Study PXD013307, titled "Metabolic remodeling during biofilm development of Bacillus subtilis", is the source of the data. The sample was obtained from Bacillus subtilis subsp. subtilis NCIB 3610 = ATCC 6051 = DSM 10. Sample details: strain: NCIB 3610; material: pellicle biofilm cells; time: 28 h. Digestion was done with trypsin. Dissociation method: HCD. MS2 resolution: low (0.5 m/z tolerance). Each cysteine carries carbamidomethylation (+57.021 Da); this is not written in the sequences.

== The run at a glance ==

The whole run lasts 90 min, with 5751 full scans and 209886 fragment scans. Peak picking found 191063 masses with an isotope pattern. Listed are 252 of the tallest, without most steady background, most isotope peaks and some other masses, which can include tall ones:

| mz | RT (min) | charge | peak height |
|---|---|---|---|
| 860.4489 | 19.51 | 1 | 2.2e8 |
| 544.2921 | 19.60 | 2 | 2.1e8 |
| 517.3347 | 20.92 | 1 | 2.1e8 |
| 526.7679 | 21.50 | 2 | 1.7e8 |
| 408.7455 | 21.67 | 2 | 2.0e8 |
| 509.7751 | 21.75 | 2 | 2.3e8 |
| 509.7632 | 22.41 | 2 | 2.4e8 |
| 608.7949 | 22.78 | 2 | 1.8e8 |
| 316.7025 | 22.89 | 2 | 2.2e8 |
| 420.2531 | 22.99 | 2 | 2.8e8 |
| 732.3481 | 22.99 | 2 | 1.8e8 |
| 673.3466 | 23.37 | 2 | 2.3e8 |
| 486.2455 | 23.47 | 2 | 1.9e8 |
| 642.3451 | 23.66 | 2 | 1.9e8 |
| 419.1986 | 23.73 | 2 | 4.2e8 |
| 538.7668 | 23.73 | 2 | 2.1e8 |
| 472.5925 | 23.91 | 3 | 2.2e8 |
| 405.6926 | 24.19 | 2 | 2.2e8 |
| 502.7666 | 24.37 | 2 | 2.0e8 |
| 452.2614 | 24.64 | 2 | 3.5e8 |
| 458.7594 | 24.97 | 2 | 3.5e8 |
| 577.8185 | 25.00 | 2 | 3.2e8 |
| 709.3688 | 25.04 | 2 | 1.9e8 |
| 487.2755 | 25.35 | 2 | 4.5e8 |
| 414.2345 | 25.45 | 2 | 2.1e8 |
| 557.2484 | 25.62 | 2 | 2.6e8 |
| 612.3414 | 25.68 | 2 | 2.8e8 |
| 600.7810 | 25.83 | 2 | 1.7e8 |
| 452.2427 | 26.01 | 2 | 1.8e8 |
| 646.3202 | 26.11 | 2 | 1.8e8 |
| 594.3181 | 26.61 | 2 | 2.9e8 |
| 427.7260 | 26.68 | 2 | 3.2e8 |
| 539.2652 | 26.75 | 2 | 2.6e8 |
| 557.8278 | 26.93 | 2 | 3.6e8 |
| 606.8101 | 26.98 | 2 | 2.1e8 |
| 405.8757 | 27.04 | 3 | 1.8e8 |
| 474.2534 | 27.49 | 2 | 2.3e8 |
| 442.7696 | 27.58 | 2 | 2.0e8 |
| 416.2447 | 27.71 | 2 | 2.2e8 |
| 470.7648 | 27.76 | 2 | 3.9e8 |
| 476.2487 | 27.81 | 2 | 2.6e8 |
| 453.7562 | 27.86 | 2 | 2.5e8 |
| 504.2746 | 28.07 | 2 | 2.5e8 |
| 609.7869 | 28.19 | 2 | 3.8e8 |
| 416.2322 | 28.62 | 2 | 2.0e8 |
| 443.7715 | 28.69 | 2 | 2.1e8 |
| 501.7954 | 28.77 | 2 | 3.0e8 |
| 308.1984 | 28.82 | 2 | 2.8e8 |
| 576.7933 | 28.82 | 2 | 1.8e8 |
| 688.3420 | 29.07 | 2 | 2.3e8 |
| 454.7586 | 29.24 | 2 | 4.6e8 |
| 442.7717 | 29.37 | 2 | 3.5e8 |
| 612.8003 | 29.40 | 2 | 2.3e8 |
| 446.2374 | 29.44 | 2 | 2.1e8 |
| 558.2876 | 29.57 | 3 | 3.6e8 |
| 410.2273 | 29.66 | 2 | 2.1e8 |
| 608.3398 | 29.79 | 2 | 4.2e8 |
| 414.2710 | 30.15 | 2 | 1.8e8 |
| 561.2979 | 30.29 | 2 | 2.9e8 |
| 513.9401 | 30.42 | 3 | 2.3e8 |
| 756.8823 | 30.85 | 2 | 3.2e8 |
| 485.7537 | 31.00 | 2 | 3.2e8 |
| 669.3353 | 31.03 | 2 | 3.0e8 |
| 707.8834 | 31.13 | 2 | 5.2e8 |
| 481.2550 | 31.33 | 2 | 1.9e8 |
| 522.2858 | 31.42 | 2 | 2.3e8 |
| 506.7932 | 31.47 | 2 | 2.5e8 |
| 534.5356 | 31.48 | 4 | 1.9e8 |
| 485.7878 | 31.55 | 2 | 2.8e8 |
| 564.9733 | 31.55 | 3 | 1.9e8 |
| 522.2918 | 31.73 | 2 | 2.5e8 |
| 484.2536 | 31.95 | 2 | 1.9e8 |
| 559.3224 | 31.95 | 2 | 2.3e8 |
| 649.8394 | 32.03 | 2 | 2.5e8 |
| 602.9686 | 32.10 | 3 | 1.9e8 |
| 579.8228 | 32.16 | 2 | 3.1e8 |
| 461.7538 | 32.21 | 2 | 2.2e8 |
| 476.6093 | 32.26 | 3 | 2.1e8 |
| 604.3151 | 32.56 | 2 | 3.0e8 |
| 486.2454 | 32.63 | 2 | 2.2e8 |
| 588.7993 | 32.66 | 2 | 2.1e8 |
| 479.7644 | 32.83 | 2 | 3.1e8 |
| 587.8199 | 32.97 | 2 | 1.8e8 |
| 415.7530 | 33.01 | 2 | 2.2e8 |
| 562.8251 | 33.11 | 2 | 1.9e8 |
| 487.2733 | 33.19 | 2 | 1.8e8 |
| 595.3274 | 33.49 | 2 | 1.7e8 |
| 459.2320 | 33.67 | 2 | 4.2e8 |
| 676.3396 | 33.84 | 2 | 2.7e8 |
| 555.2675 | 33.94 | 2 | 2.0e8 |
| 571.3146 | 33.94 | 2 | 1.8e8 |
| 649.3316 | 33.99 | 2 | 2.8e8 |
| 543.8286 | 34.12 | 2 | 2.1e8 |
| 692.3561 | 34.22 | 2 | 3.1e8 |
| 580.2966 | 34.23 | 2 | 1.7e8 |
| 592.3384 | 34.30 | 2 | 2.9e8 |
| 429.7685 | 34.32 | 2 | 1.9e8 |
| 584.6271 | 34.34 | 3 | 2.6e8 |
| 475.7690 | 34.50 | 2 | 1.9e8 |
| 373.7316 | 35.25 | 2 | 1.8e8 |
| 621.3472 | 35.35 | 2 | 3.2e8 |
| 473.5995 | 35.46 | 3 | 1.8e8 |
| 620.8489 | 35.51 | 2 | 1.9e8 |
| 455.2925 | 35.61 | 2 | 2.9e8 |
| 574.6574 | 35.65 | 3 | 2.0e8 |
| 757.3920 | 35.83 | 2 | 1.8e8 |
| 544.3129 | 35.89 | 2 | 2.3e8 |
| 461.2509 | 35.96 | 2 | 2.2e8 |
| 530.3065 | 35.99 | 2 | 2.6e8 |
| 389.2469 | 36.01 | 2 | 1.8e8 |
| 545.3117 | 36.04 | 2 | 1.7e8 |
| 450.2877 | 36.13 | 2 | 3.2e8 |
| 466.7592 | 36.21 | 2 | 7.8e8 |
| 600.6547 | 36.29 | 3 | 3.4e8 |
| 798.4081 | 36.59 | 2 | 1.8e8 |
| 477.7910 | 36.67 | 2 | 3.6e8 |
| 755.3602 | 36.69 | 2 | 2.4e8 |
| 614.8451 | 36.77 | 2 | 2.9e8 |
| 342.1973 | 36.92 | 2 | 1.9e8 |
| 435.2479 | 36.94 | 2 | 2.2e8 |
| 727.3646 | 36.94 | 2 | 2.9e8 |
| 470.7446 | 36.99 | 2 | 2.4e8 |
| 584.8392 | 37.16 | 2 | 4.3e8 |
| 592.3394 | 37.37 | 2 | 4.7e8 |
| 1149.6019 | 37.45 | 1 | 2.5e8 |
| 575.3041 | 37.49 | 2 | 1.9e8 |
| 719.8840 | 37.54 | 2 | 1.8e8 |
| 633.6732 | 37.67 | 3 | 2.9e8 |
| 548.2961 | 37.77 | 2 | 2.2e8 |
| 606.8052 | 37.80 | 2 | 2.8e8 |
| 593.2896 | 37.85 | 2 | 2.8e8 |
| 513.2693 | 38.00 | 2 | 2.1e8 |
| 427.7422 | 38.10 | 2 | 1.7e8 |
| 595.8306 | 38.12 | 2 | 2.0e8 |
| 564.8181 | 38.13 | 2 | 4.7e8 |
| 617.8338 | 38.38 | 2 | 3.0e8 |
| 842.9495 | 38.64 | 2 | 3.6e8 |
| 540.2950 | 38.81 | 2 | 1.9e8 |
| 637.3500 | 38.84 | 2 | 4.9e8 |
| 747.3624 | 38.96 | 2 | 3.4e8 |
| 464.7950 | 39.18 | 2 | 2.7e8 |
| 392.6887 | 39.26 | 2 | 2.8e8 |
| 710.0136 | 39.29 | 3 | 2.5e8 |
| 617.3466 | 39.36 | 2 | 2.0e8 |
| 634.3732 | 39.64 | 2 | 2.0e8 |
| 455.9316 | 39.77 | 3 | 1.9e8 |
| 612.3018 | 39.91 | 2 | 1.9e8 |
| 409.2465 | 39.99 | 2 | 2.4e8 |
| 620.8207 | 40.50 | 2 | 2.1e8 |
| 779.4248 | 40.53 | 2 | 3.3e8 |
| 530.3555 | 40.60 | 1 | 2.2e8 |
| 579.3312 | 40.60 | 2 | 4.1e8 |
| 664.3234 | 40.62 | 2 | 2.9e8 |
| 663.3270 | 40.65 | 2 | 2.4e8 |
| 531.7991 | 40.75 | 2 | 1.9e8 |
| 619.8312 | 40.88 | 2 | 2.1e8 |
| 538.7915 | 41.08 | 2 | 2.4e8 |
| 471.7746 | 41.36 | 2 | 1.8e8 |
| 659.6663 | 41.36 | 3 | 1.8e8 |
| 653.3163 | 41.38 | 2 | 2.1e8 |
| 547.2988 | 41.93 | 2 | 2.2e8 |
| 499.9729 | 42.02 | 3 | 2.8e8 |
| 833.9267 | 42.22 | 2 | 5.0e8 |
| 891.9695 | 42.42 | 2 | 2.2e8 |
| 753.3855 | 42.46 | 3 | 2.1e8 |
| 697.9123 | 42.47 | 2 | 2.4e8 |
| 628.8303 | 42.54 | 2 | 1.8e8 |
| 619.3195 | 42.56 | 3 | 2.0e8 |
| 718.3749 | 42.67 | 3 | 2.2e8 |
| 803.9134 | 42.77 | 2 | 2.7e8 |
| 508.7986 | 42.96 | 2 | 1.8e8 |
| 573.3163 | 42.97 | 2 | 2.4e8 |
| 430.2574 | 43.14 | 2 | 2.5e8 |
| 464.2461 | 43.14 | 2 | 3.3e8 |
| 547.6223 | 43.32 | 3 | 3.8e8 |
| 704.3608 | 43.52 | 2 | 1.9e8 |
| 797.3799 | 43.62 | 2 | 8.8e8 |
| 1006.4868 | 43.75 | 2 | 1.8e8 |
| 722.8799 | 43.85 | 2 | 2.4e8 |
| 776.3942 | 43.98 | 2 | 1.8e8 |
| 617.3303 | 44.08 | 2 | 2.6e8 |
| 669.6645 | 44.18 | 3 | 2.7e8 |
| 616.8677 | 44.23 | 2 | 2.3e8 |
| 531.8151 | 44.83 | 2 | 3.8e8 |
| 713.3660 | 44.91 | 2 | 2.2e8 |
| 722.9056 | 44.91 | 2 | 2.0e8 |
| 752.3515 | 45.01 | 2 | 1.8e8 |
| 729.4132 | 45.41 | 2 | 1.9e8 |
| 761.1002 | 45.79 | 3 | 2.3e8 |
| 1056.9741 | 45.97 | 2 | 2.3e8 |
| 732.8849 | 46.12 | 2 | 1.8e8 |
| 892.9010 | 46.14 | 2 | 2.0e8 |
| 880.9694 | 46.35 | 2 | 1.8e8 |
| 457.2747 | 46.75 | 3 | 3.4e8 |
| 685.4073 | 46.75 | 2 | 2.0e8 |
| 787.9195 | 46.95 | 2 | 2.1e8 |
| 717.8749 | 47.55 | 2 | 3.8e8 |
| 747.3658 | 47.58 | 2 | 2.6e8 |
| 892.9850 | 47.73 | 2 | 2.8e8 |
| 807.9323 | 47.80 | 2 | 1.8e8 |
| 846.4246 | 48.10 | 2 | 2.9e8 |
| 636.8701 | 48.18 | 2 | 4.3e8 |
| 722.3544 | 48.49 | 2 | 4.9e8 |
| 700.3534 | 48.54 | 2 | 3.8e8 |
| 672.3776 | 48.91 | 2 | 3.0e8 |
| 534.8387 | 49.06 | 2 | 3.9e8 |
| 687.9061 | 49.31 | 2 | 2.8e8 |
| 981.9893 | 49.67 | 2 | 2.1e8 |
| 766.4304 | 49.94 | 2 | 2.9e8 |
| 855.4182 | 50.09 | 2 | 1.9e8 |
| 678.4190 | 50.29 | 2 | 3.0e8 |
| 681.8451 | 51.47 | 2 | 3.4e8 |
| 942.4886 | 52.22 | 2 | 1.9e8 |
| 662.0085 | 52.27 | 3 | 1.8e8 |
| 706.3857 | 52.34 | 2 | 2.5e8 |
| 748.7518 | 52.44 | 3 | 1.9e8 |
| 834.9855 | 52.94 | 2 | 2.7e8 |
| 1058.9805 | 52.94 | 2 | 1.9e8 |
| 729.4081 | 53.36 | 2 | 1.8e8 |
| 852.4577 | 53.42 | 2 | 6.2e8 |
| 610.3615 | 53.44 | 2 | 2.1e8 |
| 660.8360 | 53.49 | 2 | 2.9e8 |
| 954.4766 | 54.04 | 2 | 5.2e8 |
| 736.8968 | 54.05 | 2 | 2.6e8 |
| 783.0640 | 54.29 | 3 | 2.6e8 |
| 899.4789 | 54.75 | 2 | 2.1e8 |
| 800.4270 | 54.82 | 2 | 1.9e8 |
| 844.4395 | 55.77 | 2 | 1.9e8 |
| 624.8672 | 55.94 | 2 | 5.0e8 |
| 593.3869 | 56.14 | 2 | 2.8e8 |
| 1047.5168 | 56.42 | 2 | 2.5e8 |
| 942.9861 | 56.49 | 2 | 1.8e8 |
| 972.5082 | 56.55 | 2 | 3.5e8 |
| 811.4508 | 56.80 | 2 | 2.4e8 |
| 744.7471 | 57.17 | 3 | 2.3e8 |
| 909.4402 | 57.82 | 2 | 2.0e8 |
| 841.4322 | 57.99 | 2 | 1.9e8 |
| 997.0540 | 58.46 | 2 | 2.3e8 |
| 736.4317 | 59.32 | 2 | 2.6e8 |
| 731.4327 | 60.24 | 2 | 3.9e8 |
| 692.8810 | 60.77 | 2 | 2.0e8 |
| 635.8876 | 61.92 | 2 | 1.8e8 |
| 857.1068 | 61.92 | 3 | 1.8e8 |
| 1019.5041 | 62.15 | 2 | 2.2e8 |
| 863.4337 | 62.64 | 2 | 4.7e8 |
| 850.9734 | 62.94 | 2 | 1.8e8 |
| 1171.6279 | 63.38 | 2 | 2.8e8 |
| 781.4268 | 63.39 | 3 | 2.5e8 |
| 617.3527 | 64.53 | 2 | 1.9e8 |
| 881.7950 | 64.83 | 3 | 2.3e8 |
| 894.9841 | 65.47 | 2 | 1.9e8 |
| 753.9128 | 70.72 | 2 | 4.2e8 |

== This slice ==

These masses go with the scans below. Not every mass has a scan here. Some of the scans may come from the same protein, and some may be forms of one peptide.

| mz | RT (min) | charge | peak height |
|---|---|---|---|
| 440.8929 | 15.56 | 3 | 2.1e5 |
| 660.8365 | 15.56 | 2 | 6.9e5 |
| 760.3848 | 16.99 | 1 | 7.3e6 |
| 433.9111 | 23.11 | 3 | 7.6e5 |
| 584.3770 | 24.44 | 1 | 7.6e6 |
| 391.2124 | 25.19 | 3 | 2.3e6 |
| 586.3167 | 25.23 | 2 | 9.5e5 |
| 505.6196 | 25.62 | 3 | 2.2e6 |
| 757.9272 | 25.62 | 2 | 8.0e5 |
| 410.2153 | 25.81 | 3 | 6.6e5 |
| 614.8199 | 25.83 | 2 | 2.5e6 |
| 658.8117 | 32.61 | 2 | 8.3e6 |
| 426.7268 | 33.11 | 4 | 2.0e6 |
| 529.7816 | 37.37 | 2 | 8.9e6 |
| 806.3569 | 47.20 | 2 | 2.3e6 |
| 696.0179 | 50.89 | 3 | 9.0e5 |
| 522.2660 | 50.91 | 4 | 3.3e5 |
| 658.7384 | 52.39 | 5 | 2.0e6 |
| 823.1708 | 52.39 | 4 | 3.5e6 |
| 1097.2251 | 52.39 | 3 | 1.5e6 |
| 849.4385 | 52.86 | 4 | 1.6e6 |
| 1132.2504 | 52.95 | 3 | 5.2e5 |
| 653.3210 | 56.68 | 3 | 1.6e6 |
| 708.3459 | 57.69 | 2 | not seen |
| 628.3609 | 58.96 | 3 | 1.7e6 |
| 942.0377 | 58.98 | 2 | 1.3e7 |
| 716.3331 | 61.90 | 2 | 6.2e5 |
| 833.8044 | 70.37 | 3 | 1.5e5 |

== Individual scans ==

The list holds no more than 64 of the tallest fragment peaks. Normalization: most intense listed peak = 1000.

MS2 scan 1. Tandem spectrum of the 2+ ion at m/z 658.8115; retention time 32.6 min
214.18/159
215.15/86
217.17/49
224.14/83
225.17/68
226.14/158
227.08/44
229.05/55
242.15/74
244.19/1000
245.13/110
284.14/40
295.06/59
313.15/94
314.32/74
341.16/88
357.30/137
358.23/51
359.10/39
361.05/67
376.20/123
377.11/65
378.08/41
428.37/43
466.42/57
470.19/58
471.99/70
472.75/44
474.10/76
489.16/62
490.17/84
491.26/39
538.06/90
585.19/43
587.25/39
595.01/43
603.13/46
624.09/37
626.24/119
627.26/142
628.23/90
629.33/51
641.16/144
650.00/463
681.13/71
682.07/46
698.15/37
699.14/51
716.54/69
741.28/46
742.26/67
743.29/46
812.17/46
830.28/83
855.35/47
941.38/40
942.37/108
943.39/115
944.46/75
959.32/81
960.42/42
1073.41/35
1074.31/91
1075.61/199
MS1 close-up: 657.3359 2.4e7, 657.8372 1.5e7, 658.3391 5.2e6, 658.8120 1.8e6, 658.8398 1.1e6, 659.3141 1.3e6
ID: GNGEENDMLIPK (confidence 99%)
Protein: Dihydrolipoyl dehydrogenase (bfmBC, P54533)
Fragment matches:
226.14: y2-H2O
229.05: b3
244.19: y2
341.16: b4-NH3
357.30: y3
650.00: p-H2O(2+)
698.15: b7-H2O
699.14: b7-NH3
830.28: y7 or b8-NH3
941.38: y8-H2O
942.37: b9-H2O or y8-NH3
943.39: b9-NH3
944.46: b9-NH3 13C
959.32: y8
1073.41: b10

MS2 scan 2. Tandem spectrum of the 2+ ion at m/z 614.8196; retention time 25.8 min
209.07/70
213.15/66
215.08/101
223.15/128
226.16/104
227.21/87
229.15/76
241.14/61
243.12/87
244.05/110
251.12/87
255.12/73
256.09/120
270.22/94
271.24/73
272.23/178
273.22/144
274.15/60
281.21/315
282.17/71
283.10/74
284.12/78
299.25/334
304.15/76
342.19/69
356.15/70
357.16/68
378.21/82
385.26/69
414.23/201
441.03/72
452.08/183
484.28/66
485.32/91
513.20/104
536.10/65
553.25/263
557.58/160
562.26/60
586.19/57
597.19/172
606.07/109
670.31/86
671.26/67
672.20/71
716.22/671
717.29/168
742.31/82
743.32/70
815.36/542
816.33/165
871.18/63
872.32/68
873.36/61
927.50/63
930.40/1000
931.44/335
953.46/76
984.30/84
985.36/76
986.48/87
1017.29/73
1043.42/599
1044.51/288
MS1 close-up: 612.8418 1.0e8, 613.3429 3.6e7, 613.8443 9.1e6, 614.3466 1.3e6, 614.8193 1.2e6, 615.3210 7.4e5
ID: GKIDVYTGYGR (confidence 99%)
Protein: Dihydrolipoyl dehydrogenase (bfmBC, P54533)
Fragment matches:
215.08: y2-NH3
281.21: b3-H2O
299.25: b3
378.21: y3-NH3
414.23: b4
452.08: y4
485.32: a5
513.20: b5
553.25: y5
606.07: p-H2O(2+)
716.22: y6
717.29: y6 13C
815.36: y7
930.40: y8
931.44: y8 13C
1043.42: y9
1044.51: y9 13C

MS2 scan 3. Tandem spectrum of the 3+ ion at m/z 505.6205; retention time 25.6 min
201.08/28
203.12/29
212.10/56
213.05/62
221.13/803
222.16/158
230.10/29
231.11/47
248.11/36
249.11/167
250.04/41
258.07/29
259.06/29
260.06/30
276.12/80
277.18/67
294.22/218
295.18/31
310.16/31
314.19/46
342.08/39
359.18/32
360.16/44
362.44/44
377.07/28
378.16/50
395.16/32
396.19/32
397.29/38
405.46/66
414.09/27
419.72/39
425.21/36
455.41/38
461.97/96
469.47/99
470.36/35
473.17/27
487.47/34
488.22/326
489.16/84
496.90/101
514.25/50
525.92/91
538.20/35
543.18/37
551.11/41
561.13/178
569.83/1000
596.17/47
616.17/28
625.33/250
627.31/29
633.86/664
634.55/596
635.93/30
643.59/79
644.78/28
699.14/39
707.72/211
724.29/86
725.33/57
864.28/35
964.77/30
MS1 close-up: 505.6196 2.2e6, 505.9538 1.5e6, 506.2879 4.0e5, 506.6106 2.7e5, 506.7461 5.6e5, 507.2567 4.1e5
ID: TFESIGRPLPNRK (confidence 99%)
Protein: Dihydrofolate reductase (dfrA, P11045)
Fragment matches:
221.13: a2
231.11: b2-H2O
249.11: b2
294.22: y7(3+)
360.16: b3-H2O
378.16: b3
396.19: b7(2+)
469.47: y8(2+)
514.25: y4
525.92: y9(2+)
569.83: y10(2+)
625.33: y11-NH3(2+) or y11-H2O(2+)
627.31: y5
633.86: y11(2+)
707.72: y12(2+)
724.29: y6

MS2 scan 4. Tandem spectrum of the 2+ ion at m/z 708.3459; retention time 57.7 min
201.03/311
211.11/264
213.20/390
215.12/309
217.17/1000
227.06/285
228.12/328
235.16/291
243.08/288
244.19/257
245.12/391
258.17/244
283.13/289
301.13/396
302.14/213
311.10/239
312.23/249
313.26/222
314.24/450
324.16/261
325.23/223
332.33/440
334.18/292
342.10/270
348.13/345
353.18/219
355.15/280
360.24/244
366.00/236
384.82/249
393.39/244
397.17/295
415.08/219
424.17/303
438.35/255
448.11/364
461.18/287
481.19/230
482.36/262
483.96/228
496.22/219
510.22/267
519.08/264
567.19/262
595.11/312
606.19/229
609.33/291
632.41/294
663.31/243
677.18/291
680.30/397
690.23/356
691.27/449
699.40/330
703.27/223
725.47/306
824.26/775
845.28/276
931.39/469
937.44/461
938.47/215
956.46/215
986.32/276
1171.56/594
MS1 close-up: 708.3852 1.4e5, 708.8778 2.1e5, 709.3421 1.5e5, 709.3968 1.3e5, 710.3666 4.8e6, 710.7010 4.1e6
ID: MISFIFAMDANR (confidence 99%)
Protein: Dihydrofolate reductase (dfrA, P11045)
Fragment matches:
217.17: a2
227.06: b2-H2O
245.12: b2
314.24: b3-H2O
342.10: y3-H2O
360.24: y3
461.18: b4-H2O
606.19: y5
677.18: y6
699.40: p-H2O(2+)
824.26: y7
937.44: y8
938.47: y8 13C
1171.56: y10

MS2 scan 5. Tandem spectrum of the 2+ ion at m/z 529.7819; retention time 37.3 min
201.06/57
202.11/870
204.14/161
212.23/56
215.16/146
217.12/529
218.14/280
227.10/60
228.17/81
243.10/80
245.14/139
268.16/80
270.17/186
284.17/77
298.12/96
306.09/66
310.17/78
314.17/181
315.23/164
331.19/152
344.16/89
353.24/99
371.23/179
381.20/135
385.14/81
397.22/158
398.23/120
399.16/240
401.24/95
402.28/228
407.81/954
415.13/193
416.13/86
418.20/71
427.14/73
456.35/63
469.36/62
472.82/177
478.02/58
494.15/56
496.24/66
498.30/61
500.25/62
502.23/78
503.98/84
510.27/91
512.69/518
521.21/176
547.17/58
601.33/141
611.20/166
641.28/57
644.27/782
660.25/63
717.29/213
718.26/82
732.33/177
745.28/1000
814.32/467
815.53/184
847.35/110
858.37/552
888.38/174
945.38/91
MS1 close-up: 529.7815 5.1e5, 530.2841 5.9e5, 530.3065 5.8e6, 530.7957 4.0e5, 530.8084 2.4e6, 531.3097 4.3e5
ID: MLPGLEVDGK (confidence 99%)
Protein: Dihydrolipoyl dehydrogenase (bfmBC, P54533)
Fragment matches:
204.14: y2
217.12: a2
227.10: b2-H2O
245.14: b2
314.17: a3
371.23: a4
381.20: b4-H2O
399.16: b4
407.81: y8(2+)
418.20: y4
494.15: b5-H2O
547.17: y5
641.28: b6
660.25: y6
717.29: y7
718.26: y7 13C
814.32: y8

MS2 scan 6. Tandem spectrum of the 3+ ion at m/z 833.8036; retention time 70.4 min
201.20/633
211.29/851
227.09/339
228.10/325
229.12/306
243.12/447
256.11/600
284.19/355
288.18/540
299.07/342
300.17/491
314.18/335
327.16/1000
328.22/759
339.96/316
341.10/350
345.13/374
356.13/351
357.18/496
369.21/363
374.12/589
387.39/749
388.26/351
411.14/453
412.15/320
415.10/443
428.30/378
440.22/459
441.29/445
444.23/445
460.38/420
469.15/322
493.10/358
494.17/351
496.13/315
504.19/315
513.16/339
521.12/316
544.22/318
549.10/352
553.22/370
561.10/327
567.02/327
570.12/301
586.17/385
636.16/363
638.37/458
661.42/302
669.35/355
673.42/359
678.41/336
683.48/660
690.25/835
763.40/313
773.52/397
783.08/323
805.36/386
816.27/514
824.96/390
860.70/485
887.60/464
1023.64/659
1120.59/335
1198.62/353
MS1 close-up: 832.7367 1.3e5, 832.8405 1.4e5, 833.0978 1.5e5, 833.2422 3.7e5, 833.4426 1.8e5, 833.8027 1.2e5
ID: LAAAIILLAQGVPFIHSGQEFFR with an M+1 precursor (confidence 80%)
Protein: Pullulanase (amyX, C0SPA0), if the peptide is right
Fragment matches:
256.11: b3
327.16: b4
440.22: b5
469.15: y3
553.22: b6
690.25: b14(2+)
824.96: y14(2+)
860.70: y15(2+)
1120.59: y9

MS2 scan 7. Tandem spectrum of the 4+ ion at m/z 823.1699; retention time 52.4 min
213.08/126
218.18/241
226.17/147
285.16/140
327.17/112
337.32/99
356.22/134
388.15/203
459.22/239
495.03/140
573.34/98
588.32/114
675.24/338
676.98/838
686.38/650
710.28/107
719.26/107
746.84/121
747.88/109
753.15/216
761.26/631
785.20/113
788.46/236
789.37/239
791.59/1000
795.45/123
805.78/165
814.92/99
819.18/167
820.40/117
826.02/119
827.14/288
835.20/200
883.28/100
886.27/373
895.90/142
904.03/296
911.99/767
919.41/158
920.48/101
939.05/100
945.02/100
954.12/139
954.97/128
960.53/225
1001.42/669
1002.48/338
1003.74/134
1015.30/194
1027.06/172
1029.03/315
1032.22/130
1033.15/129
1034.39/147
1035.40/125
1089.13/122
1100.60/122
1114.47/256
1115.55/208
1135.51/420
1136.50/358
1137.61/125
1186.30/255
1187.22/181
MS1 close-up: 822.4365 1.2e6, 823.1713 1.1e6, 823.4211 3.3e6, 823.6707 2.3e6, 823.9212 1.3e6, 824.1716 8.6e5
ID: IVADRDTDDILGVHMIGPHVTDMISEAGLAK (confidence 99%)
Protein: Dihydrolipoyl dehydrogenase (bfmBC, P54533)
Fragment matches:
213.08: b2
218.18: y2
388.15: y4
459.22: y5
588.32: y6
675.24: y7
686.38: y13(2+) or b19(3+)
761.26: b14(2+)
788.46: y8
886.27: b8
919.41: y9
920.48: y9 13C
954.12: y18(2+)
1001.42: b9
1002.48: b9 13C
1003.74: y19(2+)
1032.22: y20(2+)
1034.39: y10
1114.47: b10
1115.55: b10 13C
1135.51: y11
1136.50: y11 13C
1186.30: b22(2+)

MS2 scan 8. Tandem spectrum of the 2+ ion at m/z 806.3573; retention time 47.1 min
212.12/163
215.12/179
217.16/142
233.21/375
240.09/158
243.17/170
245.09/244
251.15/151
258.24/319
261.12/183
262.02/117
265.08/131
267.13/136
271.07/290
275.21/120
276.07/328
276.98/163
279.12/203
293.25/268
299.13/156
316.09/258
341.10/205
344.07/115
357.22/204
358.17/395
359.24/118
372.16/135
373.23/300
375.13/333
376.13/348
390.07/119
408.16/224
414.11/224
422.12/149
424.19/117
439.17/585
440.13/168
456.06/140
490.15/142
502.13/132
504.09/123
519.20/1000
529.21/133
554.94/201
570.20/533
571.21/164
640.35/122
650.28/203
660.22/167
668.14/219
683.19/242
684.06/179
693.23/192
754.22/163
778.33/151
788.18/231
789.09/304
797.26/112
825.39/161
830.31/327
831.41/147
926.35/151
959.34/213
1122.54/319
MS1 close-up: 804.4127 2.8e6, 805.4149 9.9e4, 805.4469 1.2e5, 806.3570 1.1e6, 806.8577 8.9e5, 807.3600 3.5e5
ID: NPYDYEFLMYEK (confidence 99%)
Protein: Dihydrofolate reductase (dfrA, P11045)
Fragment matches:
212.12: b2
276.07: y2
358.17: b3-NH3
359.24: b3-NH3 13C
375.13: b3
422.12: y3-NH3
439.17: y3
440.13: y3 13C
490.15: b4
570.20: y4
571.21: y4 13C
683.19: y5
754.22: a6
797.26: p-H2O(2+)
830.31: y6
831.41: y6 13C
959.34: y7
1122.54: y8

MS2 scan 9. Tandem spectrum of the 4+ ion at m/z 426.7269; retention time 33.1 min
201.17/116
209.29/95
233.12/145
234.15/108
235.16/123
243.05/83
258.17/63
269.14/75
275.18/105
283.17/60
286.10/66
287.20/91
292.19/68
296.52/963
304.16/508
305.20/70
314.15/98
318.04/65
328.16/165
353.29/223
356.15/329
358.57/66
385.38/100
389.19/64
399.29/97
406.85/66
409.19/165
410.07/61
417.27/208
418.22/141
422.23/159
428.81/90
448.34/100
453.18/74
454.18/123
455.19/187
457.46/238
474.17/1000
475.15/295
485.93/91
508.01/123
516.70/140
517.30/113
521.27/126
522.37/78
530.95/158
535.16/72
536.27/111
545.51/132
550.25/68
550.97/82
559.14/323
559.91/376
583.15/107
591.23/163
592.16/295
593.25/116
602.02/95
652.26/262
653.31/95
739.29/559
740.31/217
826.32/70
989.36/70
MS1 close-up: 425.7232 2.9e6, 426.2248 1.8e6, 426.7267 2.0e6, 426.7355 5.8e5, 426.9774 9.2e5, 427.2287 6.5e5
ID: no peptide assigned

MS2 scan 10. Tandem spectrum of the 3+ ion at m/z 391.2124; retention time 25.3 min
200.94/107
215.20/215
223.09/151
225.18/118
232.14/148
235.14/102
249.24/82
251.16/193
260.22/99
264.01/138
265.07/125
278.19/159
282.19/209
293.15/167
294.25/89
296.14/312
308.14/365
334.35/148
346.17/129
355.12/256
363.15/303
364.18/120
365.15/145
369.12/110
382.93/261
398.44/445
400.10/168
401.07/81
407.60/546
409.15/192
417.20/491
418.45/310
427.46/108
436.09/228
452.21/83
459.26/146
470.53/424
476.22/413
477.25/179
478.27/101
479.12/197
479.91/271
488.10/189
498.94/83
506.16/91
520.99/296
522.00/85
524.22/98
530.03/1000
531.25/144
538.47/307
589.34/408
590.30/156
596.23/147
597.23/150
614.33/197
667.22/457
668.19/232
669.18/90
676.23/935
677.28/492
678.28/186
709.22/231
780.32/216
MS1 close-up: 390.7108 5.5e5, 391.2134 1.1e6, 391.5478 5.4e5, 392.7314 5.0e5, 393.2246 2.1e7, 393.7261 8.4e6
ID: ITSGHSIIMGR (confidence 99%)
Protein: Dihydrofolate reductase (dfrA, P11045)
Fragment matches:
215.20: b2
232.14: y2
346.17: y3-NH3
363.15: y3
407.60: y7(2+)
459.26: y4-NH3
476.22: y4
477.25: y4 13C
530.03: y10(2+)
589.34: y5
590.30: y5 13C
676.23: y6
677.28: y6 13C

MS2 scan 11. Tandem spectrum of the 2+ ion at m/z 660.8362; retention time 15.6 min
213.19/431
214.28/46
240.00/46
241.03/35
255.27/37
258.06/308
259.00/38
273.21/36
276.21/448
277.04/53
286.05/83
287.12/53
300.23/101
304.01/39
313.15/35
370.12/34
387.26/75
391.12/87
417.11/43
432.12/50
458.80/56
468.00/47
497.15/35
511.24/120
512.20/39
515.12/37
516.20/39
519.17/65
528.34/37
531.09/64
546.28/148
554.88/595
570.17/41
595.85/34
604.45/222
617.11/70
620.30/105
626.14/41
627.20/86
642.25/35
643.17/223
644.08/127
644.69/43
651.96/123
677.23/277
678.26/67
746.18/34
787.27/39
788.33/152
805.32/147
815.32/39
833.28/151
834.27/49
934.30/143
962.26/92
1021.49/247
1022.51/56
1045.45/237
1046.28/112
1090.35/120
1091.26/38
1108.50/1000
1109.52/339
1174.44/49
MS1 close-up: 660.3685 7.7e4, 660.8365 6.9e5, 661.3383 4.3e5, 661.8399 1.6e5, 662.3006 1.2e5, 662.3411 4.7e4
ID: LVSSEQGTKDEK (confidence 99%)
Protein: Dihydrofolate reductase (dfrA, P11045)
Fragment matches:
213.19: b2
258.06: y2-H2O
276.21: y2
300.23: b3
387.26: b4
391.12: y3
511.24: y9(2+)
516.20: b5
519.17: y4
554.88: y10(2+)
604.45: y11(2+)
620.30: y5
626.14: b6-H2O
627.20: b6-NH3
651.96: p-H2O(2+)
677.23: y6
678.26: y6 13C
787.27: y7-H2O
788.33: y7-NH3
805.32: y7
934.30: y8
1021.49: y9
1022.51: y9 13C
1045.45: b10
1046.28: b10 13C
1090.35: y10-H2O
1091.26: y10-H2O 13C
1108.50: y10
1109.52: y10 13C
1174.44: b11

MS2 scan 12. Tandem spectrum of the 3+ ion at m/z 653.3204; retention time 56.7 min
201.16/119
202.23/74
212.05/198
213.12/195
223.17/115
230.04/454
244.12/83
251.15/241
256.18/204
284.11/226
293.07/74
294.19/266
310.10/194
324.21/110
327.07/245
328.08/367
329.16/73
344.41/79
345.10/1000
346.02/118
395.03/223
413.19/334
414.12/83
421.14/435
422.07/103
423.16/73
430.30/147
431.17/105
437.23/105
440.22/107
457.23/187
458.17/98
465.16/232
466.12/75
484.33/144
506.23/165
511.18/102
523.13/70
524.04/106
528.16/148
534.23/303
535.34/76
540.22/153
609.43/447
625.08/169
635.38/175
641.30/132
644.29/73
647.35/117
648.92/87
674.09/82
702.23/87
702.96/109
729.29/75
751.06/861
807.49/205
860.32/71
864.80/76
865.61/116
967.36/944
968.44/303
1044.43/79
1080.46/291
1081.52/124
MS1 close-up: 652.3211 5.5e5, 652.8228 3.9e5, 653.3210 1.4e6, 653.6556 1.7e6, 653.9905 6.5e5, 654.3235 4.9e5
ID: DNDLPWHLPNDLAYFK (confidence 99%)
Protein: Dihydrofolate reductase (dfrA, P11045)
Fragment matches:
212.05: b2-H2O
230.04: b2
294.19: y2
327.07: b3-H2O
328.08: b3-NH3
345.10: b3
457.23: y3
484.33: y8(2+)
528.16: y4
609.43: y10(2+)
641.30: y5
647.35: p-H2O(3+)
702.23: y11(2+)
751.06: y12(2+)
807.49: y13(2+)
860.32: b7-H2O
864.80: y14(2+)
967.36: y8
968.44: y8 13C
1080.46: y9
1081.52: y9 13C

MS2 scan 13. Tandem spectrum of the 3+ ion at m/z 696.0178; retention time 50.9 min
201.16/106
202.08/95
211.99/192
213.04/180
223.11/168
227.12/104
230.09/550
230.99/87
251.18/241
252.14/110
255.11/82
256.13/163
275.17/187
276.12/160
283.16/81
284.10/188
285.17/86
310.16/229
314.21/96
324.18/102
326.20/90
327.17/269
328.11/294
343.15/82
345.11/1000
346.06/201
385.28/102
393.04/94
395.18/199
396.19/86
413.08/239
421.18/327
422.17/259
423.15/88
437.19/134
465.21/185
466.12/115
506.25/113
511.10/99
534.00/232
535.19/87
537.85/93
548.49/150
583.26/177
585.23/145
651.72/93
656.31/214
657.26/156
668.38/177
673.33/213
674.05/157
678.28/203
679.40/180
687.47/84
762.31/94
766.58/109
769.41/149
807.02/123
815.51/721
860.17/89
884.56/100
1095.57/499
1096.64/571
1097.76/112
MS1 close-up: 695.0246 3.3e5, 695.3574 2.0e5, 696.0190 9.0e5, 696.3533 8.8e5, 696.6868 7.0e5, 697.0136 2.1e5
Compared with scan 12, this peptide measures about 128.09 Da heavier. The peaks in common include that scan's b2 and b3. Moved by the same mass, divided by the ion's charge: that scan's y3 to 585.23 (y4 here), y4 to 656.31 (y5 here), y5 to 769.41 (y6 here), y8 to 1095.57 (y9 here), y8(2+) to 548.49 (y9(2+) here).
ID: DNDLPWHLPNDLAYFKK (confidence 99%)
Protein: Dihydrofolate reductase (dfrA, P11045)
Fragment matches:
230.09: b2
275.17: y2
345.11: b3
385.28: y6(2+)
548.49: y9(2+)
585.23: y4
656.31: y5
673.33: y11(2+)
766.58: y12(2+)
769.41: y6
884.56: y7
1095.57: y9

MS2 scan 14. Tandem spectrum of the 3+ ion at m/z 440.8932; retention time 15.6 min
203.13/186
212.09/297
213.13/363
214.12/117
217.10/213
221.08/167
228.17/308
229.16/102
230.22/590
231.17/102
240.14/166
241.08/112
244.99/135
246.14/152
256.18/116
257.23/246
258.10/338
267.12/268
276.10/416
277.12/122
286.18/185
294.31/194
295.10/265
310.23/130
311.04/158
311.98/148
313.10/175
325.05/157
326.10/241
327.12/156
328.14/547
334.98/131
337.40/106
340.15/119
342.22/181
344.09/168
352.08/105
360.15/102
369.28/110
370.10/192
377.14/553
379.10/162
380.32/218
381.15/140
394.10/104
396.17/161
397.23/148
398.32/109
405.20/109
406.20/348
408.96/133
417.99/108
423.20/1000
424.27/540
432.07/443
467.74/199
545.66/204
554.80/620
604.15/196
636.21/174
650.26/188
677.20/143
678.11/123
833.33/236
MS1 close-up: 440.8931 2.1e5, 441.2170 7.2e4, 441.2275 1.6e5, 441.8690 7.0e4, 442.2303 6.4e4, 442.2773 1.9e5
The same neutral mass as scan 11, at another charge and at about the same time. The peaks in common include scan 11's b2, y2 and y10(2+).
ID: LVSSEQGTKDEK (confidence 90%)
Protein: Dihydrofolate reductase (dfrA, P11045)
Fragment matches:
213.13: b2
276.10: y2
467.74: y8(2+)
554.80: y10(2+)

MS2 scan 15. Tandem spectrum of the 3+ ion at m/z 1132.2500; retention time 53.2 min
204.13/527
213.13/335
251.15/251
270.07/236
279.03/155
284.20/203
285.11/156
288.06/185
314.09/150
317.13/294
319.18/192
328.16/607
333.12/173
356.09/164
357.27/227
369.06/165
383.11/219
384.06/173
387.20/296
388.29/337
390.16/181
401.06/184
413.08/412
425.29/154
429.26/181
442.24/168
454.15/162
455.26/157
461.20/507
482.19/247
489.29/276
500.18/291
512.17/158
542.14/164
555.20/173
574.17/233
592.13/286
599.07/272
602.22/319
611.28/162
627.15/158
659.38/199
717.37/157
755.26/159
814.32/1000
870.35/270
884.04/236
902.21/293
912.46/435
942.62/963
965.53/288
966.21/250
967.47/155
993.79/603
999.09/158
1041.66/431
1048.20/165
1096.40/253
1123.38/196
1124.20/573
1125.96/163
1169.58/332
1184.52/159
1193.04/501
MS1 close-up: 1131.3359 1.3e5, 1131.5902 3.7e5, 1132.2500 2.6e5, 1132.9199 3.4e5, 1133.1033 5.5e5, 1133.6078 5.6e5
ID: VLDATPWEVGQTIHPHPTLSEAIGEAALAADGK (confidence 90%)
Protein: Dihydrolipoyl dehydrogenase (bfmBC, P54533)
Fragment matches:
204.13: y2
213.13: b2
319.18: y3
328.16: b3
390.16: y4
461.20: y5
482.19: b5-H2O
500.18: b5
574.17: y6
912.46: b8
1193.04: y24(2+)

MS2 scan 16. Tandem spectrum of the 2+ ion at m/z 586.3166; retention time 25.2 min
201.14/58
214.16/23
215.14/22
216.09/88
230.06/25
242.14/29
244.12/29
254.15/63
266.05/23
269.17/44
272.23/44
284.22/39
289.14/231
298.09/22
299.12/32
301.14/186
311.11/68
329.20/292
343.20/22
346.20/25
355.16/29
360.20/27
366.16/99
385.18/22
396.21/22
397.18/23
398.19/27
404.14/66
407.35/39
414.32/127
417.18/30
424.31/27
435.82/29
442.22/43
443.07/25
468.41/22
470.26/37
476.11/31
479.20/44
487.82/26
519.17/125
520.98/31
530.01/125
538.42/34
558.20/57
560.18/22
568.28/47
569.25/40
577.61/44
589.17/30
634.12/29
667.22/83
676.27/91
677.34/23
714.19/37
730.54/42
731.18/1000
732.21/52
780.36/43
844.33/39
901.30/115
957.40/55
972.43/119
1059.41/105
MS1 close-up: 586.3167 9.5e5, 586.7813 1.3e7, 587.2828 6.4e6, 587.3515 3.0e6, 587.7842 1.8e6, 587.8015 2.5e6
ID: ITSGHSIIMGR (confidence 99%)
Protein: Dihydrofolate reductase (dfrA, P11045)
Fragment matches:
214.16: y2-H2O
284.22: b3-H2O
346.20: y3-NH3
530.01: y10(2+)
676.27: y6
677.34: y6 13C
957.40: y9

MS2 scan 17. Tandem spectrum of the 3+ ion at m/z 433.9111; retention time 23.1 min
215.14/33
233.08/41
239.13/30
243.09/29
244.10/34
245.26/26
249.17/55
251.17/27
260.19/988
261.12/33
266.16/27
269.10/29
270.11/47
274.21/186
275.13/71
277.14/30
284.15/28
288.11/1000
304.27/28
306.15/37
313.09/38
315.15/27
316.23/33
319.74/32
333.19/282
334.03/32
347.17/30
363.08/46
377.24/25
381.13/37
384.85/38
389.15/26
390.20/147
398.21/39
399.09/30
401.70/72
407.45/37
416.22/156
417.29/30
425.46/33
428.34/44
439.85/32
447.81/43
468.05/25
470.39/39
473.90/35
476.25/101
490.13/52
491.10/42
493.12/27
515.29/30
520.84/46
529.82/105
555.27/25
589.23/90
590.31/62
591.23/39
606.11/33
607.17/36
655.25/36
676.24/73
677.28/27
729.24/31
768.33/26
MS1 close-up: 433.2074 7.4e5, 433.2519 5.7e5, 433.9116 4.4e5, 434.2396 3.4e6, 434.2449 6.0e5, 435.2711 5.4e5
Compared with scan 10, this peptide measures about 128.10 Da heavier. Shared peaks include scan 10's y3, y4, y5, y6 and y10(2+).
ID: KITSGHSIIMGR (confidence 90%)
Protein: Dihydrofolate reductase (dfrA, P11045)
Fragment matches:
363.08: y3
476.25: y4
529.82: y10(2+)
589.23: y5
676.24: y6
677.28: y6 13C

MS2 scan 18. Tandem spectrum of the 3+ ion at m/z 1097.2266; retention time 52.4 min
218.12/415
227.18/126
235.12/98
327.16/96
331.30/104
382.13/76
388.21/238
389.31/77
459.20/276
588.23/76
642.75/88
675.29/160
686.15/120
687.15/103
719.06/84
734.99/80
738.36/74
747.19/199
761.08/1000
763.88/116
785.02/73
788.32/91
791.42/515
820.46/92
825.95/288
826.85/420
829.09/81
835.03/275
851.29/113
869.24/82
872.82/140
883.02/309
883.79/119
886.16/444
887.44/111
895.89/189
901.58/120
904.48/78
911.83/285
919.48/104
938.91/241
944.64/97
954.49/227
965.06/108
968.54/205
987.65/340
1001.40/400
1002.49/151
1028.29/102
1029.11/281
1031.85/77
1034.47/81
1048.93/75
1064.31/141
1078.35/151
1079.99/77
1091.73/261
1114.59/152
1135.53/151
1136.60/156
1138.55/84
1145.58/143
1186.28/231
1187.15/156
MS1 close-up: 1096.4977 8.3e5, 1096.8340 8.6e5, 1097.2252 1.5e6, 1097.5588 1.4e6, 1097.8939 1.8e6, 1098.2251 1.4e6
The same neutral mass as scan 7, at another charge and at about the same time. Recurring here: scan 7's y5, y6, y7, y8, y9, y10, y11 and y20(2+).
ID: IVADRDTDDILGVHMIGPHVTDMISEAGLAK (confidence 99%)
Protein: Dihydrolipoyl dehydrogenase (bfmBC, P54533)
Fragment matches:
218.12: y2
331.30: y3
382.13: b4-NH3
388.21: y4
389.31: y4 13C
459.20: y5
588.23: y6
642.75: b12(2+)
675.29: y7
734.99: y14(2+)
761.08: b14(2+)
763.88: y15(2+) or y22(3+)
788.32: y8
791.42: b22(3+)
826.85: b15(2+)
883.02: b16(2+)
919.48: y9
1001.40: b9
1002.49: b9 13C
1031.85: y20(2+)
1034.47: y10
1078.35: b20(2+)
1114.59: b10
1135.53: y11
1145.58: y22(2+)
1186.28: b22(2+)

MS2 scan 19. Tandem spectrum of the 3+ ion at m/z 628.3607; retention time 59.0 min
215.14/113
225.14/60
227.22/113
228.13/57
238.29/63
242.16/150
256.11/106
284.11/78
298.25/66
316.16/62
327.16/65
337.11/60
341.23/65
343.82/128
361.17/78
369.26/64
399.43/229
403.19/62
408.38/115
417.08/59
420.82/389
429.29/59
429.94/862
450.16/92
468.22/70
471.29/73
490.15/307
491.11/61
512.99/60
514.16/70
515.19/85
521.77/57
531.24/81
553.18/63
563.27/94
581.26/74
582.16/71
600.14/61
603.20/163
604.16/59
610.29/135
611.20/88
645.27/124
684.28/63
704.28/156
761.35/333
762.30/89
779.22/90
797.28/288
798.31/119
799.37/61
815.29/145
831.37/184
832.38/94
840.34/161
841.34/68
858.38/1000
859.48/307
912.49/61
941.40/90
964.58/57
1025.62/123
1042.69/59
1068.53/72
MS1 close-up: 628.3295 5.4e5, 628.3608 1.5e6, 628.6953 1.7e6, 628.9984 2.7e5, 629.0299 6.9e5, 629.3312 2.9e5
ID: ILGPSIFSPLPGTISVER (confidence 99%)
Protein: Dihydrolipoyl dehydrogenase (bfmBC, P54533)
Fragment matches:
227.22: b2
256.11: a3
284.11: b3
403.19: y3
408.38: b8(2+)
429.94: y8(2+)
450.16: b5-H2O
468.22: b5
490.15: y4
491.11: y4 13C
563.27: b6-H2O
581.26: b6
603.20: y5
604.16: y5 13C
704.28: y6
761.35: y7
762.30: y7 13C
797.28: b8-H2O
798.31: b8-H2O 13C
815.29: b8
840.34: y8-H2O
858.38: y8
859.48: y8 13C
912.49: b9
1025.62: b10
1068.53: y10

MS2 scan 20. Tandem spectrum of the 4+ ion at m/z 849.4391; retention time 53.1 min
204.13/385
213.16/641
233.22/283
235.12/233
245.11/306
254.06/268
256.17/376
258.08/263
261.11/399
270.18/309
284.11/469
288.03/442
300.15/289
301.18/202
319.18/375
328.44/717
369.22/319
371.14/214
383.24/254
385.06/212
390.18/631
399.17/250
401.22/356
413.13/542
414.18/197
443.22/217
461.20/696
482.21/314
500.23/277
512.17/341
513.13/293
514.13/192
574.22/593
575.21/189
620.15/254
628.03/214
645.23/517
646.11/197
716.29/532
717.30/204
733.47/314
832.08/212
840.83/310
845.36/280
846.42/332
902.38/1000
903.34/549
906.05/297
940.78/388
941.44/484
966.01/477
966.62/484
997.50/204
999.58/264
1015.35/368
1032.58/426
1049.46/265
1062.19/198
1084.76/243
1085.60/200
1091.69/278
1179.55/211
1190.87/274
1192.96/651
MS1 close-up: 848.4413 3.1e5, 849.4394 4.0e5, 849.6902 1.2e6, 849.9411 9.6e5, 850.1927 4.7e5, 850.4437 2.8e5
Same neutral mass as scan 15, at another charge and at about the same time. The peaks in common include scan 15's b2, b5, y2, y3, y4, y5, y6 and y24(2+).
ID: VLDATPWEVGQTIHPHPTLSEAIGEAALAADGK (confidence 99%)
Protein: Dihydrolipoyl dehydrogenase (bfmBC, P54533)
Fragment matches:
204.13: y2
213.16: b2
300.15: a3
319.18: y3
371.14: a4
390.18: y4
399.17: b4
443.22: y5-H2O
461.20: y5
500.23: b5
574.22: y6
575.21: y6 13C
645.23: y7
646.11: y7 13C
716.29: y8
717.30: y8 13C
832.08: b23(3+)
845.36: y9
902.38: y10
903.34: y10 13C
941.44: b27(3+)
966.01: y28(3+)
997.50: y11-H2O
999.58: y29(3+)
1015.35: y11
1049.46: y21(2+)
1179.55: b11-NH3
1190.87: b22(2+)
1192.96: y24(2+)

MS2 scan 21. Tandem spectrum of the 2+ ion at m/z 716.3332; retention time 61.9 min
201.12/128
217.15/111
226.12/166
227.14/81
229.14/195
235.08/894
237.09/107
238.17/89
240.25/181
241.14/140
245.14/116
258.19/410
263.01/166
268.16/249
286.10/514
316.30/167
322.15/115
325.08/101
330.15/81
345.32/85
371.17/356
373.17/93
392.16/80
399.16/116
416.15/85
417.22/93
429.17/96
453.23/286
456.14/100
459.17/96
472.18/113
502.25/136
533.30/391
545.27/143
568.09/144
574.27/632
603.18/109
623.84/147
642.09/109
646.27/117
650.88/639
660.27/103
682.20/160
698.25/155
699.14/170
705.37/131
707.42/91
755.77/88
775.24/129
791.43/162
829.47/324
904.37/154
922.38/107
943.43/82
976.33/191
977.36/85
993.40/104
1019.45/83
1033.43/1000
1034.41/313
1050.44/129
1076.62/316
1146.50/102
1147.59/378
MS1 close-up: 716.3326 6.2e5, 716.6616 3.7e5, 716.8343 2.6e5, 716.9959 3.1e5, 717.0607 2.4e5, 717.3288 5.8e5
ID: MPGIGFFNDMFR (confidence 99%)
Protein: Pullulanase (amyX, C0SPA0)
Fragment matches:
201.12: a2
229.14: b2
258.19: a3
268.16: b3-H2O
286.10: b3
322.15: y2
371.17: a4
399.16: b4
453.23: y3
456.14: b5
568.09: y4
574.27: y9(2+)
603.18: b6
650.88: y11(2+)
682.20: y5
707.42: p-H2O(2+)
829.47: y6
976.33: y7
977.36: y7 13C
1033.43: y8
1034.41: y8 13C
1146.50: y9

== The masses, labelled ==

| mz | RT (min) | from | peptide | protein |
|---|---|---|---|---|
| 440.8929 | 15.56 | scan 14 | LVSSEQGTKDEK | dfrA |
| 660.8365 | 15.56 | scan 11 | LVSSEQGTKDEK | dfrA |
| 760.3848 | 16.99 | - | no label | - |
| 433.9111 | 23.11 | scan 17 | KITSGHSIIMGR | dfrA |
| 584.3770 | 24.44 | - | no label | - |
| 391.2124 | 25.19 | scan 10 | ITSGHSIIMGR | dfrA |
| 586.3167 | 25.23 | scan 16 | ITSGHSIIMGR | dfrA |
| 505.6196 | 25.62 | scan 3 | TFESIGRPLPNRK | dfrA |
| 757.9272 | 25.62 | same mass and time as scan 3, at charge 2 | TFESIGRPLPNRK | dfrA |
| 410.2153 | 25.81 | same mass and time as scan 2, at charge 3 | GKIDVYTGYGR | bfmBC |
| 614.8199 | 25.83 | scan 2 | GKIDVYTGYGR | bfmBC |
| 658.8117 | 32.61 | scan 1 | GNGEENDMLIPK | bfmBC |
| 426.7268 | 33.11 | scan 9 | no label | - |
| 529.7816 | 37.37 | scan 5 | MLPGLEVDGK | bfmBC |
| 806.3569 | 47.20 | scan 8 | NPYDYEFLMYEK | dfrA |
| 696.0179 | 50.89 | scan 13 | DNDLPWHLPNDLAYFKK | dfrA |
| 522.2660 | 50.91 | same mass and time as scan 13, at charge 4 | DNDLPWHLPNDLAYFKK | dfrA |
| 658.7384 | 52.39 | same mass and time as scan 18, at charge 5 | IVADRDTDDILGVHMIGPHVTDMISEAGLAK | bfmBC |
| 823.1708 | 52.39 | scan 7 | IVADRDTDDILGVHMIGPHVTDMISEAGLAK | bfmBC |
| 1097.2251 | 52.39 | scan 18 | IVADRDTDDILGVHMIGPHVTDMISEAGLAK | bfmBC |
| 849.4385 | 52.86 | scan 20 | VLDATPWEVGQTIHPHPTLSEAIGEAALAADGK | bfmBC |
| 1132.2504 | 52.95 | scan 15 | VLDATPWEVGQTIHPHPTLSEAIGEAALAADGK | bfmBC |
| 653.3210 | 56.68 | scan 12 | DNDLPWHLPNDLAYFK | dfrA |
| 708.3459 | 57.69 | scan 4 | MISFIFAMDANR | dfrA |
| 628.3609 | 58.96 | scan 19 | ILGPSIFSPLPGTISVER | bfmBC |
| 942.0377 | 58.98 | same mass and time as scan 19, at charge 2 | ILGPSIFSPLPGTISVER | bfmBC |
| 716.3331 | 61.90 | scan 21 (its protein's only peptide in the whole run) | MPGIGFFNDMFR | amyX (rests on one peptide) |
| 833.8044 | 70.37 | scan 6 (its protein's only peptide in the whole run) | LAAAIILLAQGVPFIHSGQEFFR with an M+1 precursor (uncertain) | amyX, if the peptide is right (rests on one peptide) |

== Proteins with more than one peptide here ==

- Scans 1, 2, 5, 7, 15, 18, 19 and 20: 6 peptides of Dihydrolipoyl dehydrogenase (bfmBC, P54533). These scans cover residues 105-145, 157-166 and 407-470 of its 474 residues.
- Scans 3, 4, 8, 10, 11, 12, 13, 14, 16 and 17: 8 peptides of Dihydrofolate reductase (dfrA, P11045). These scans cover residues 1-12, 17-44, 46-58 and 136-159 of its 168 residues.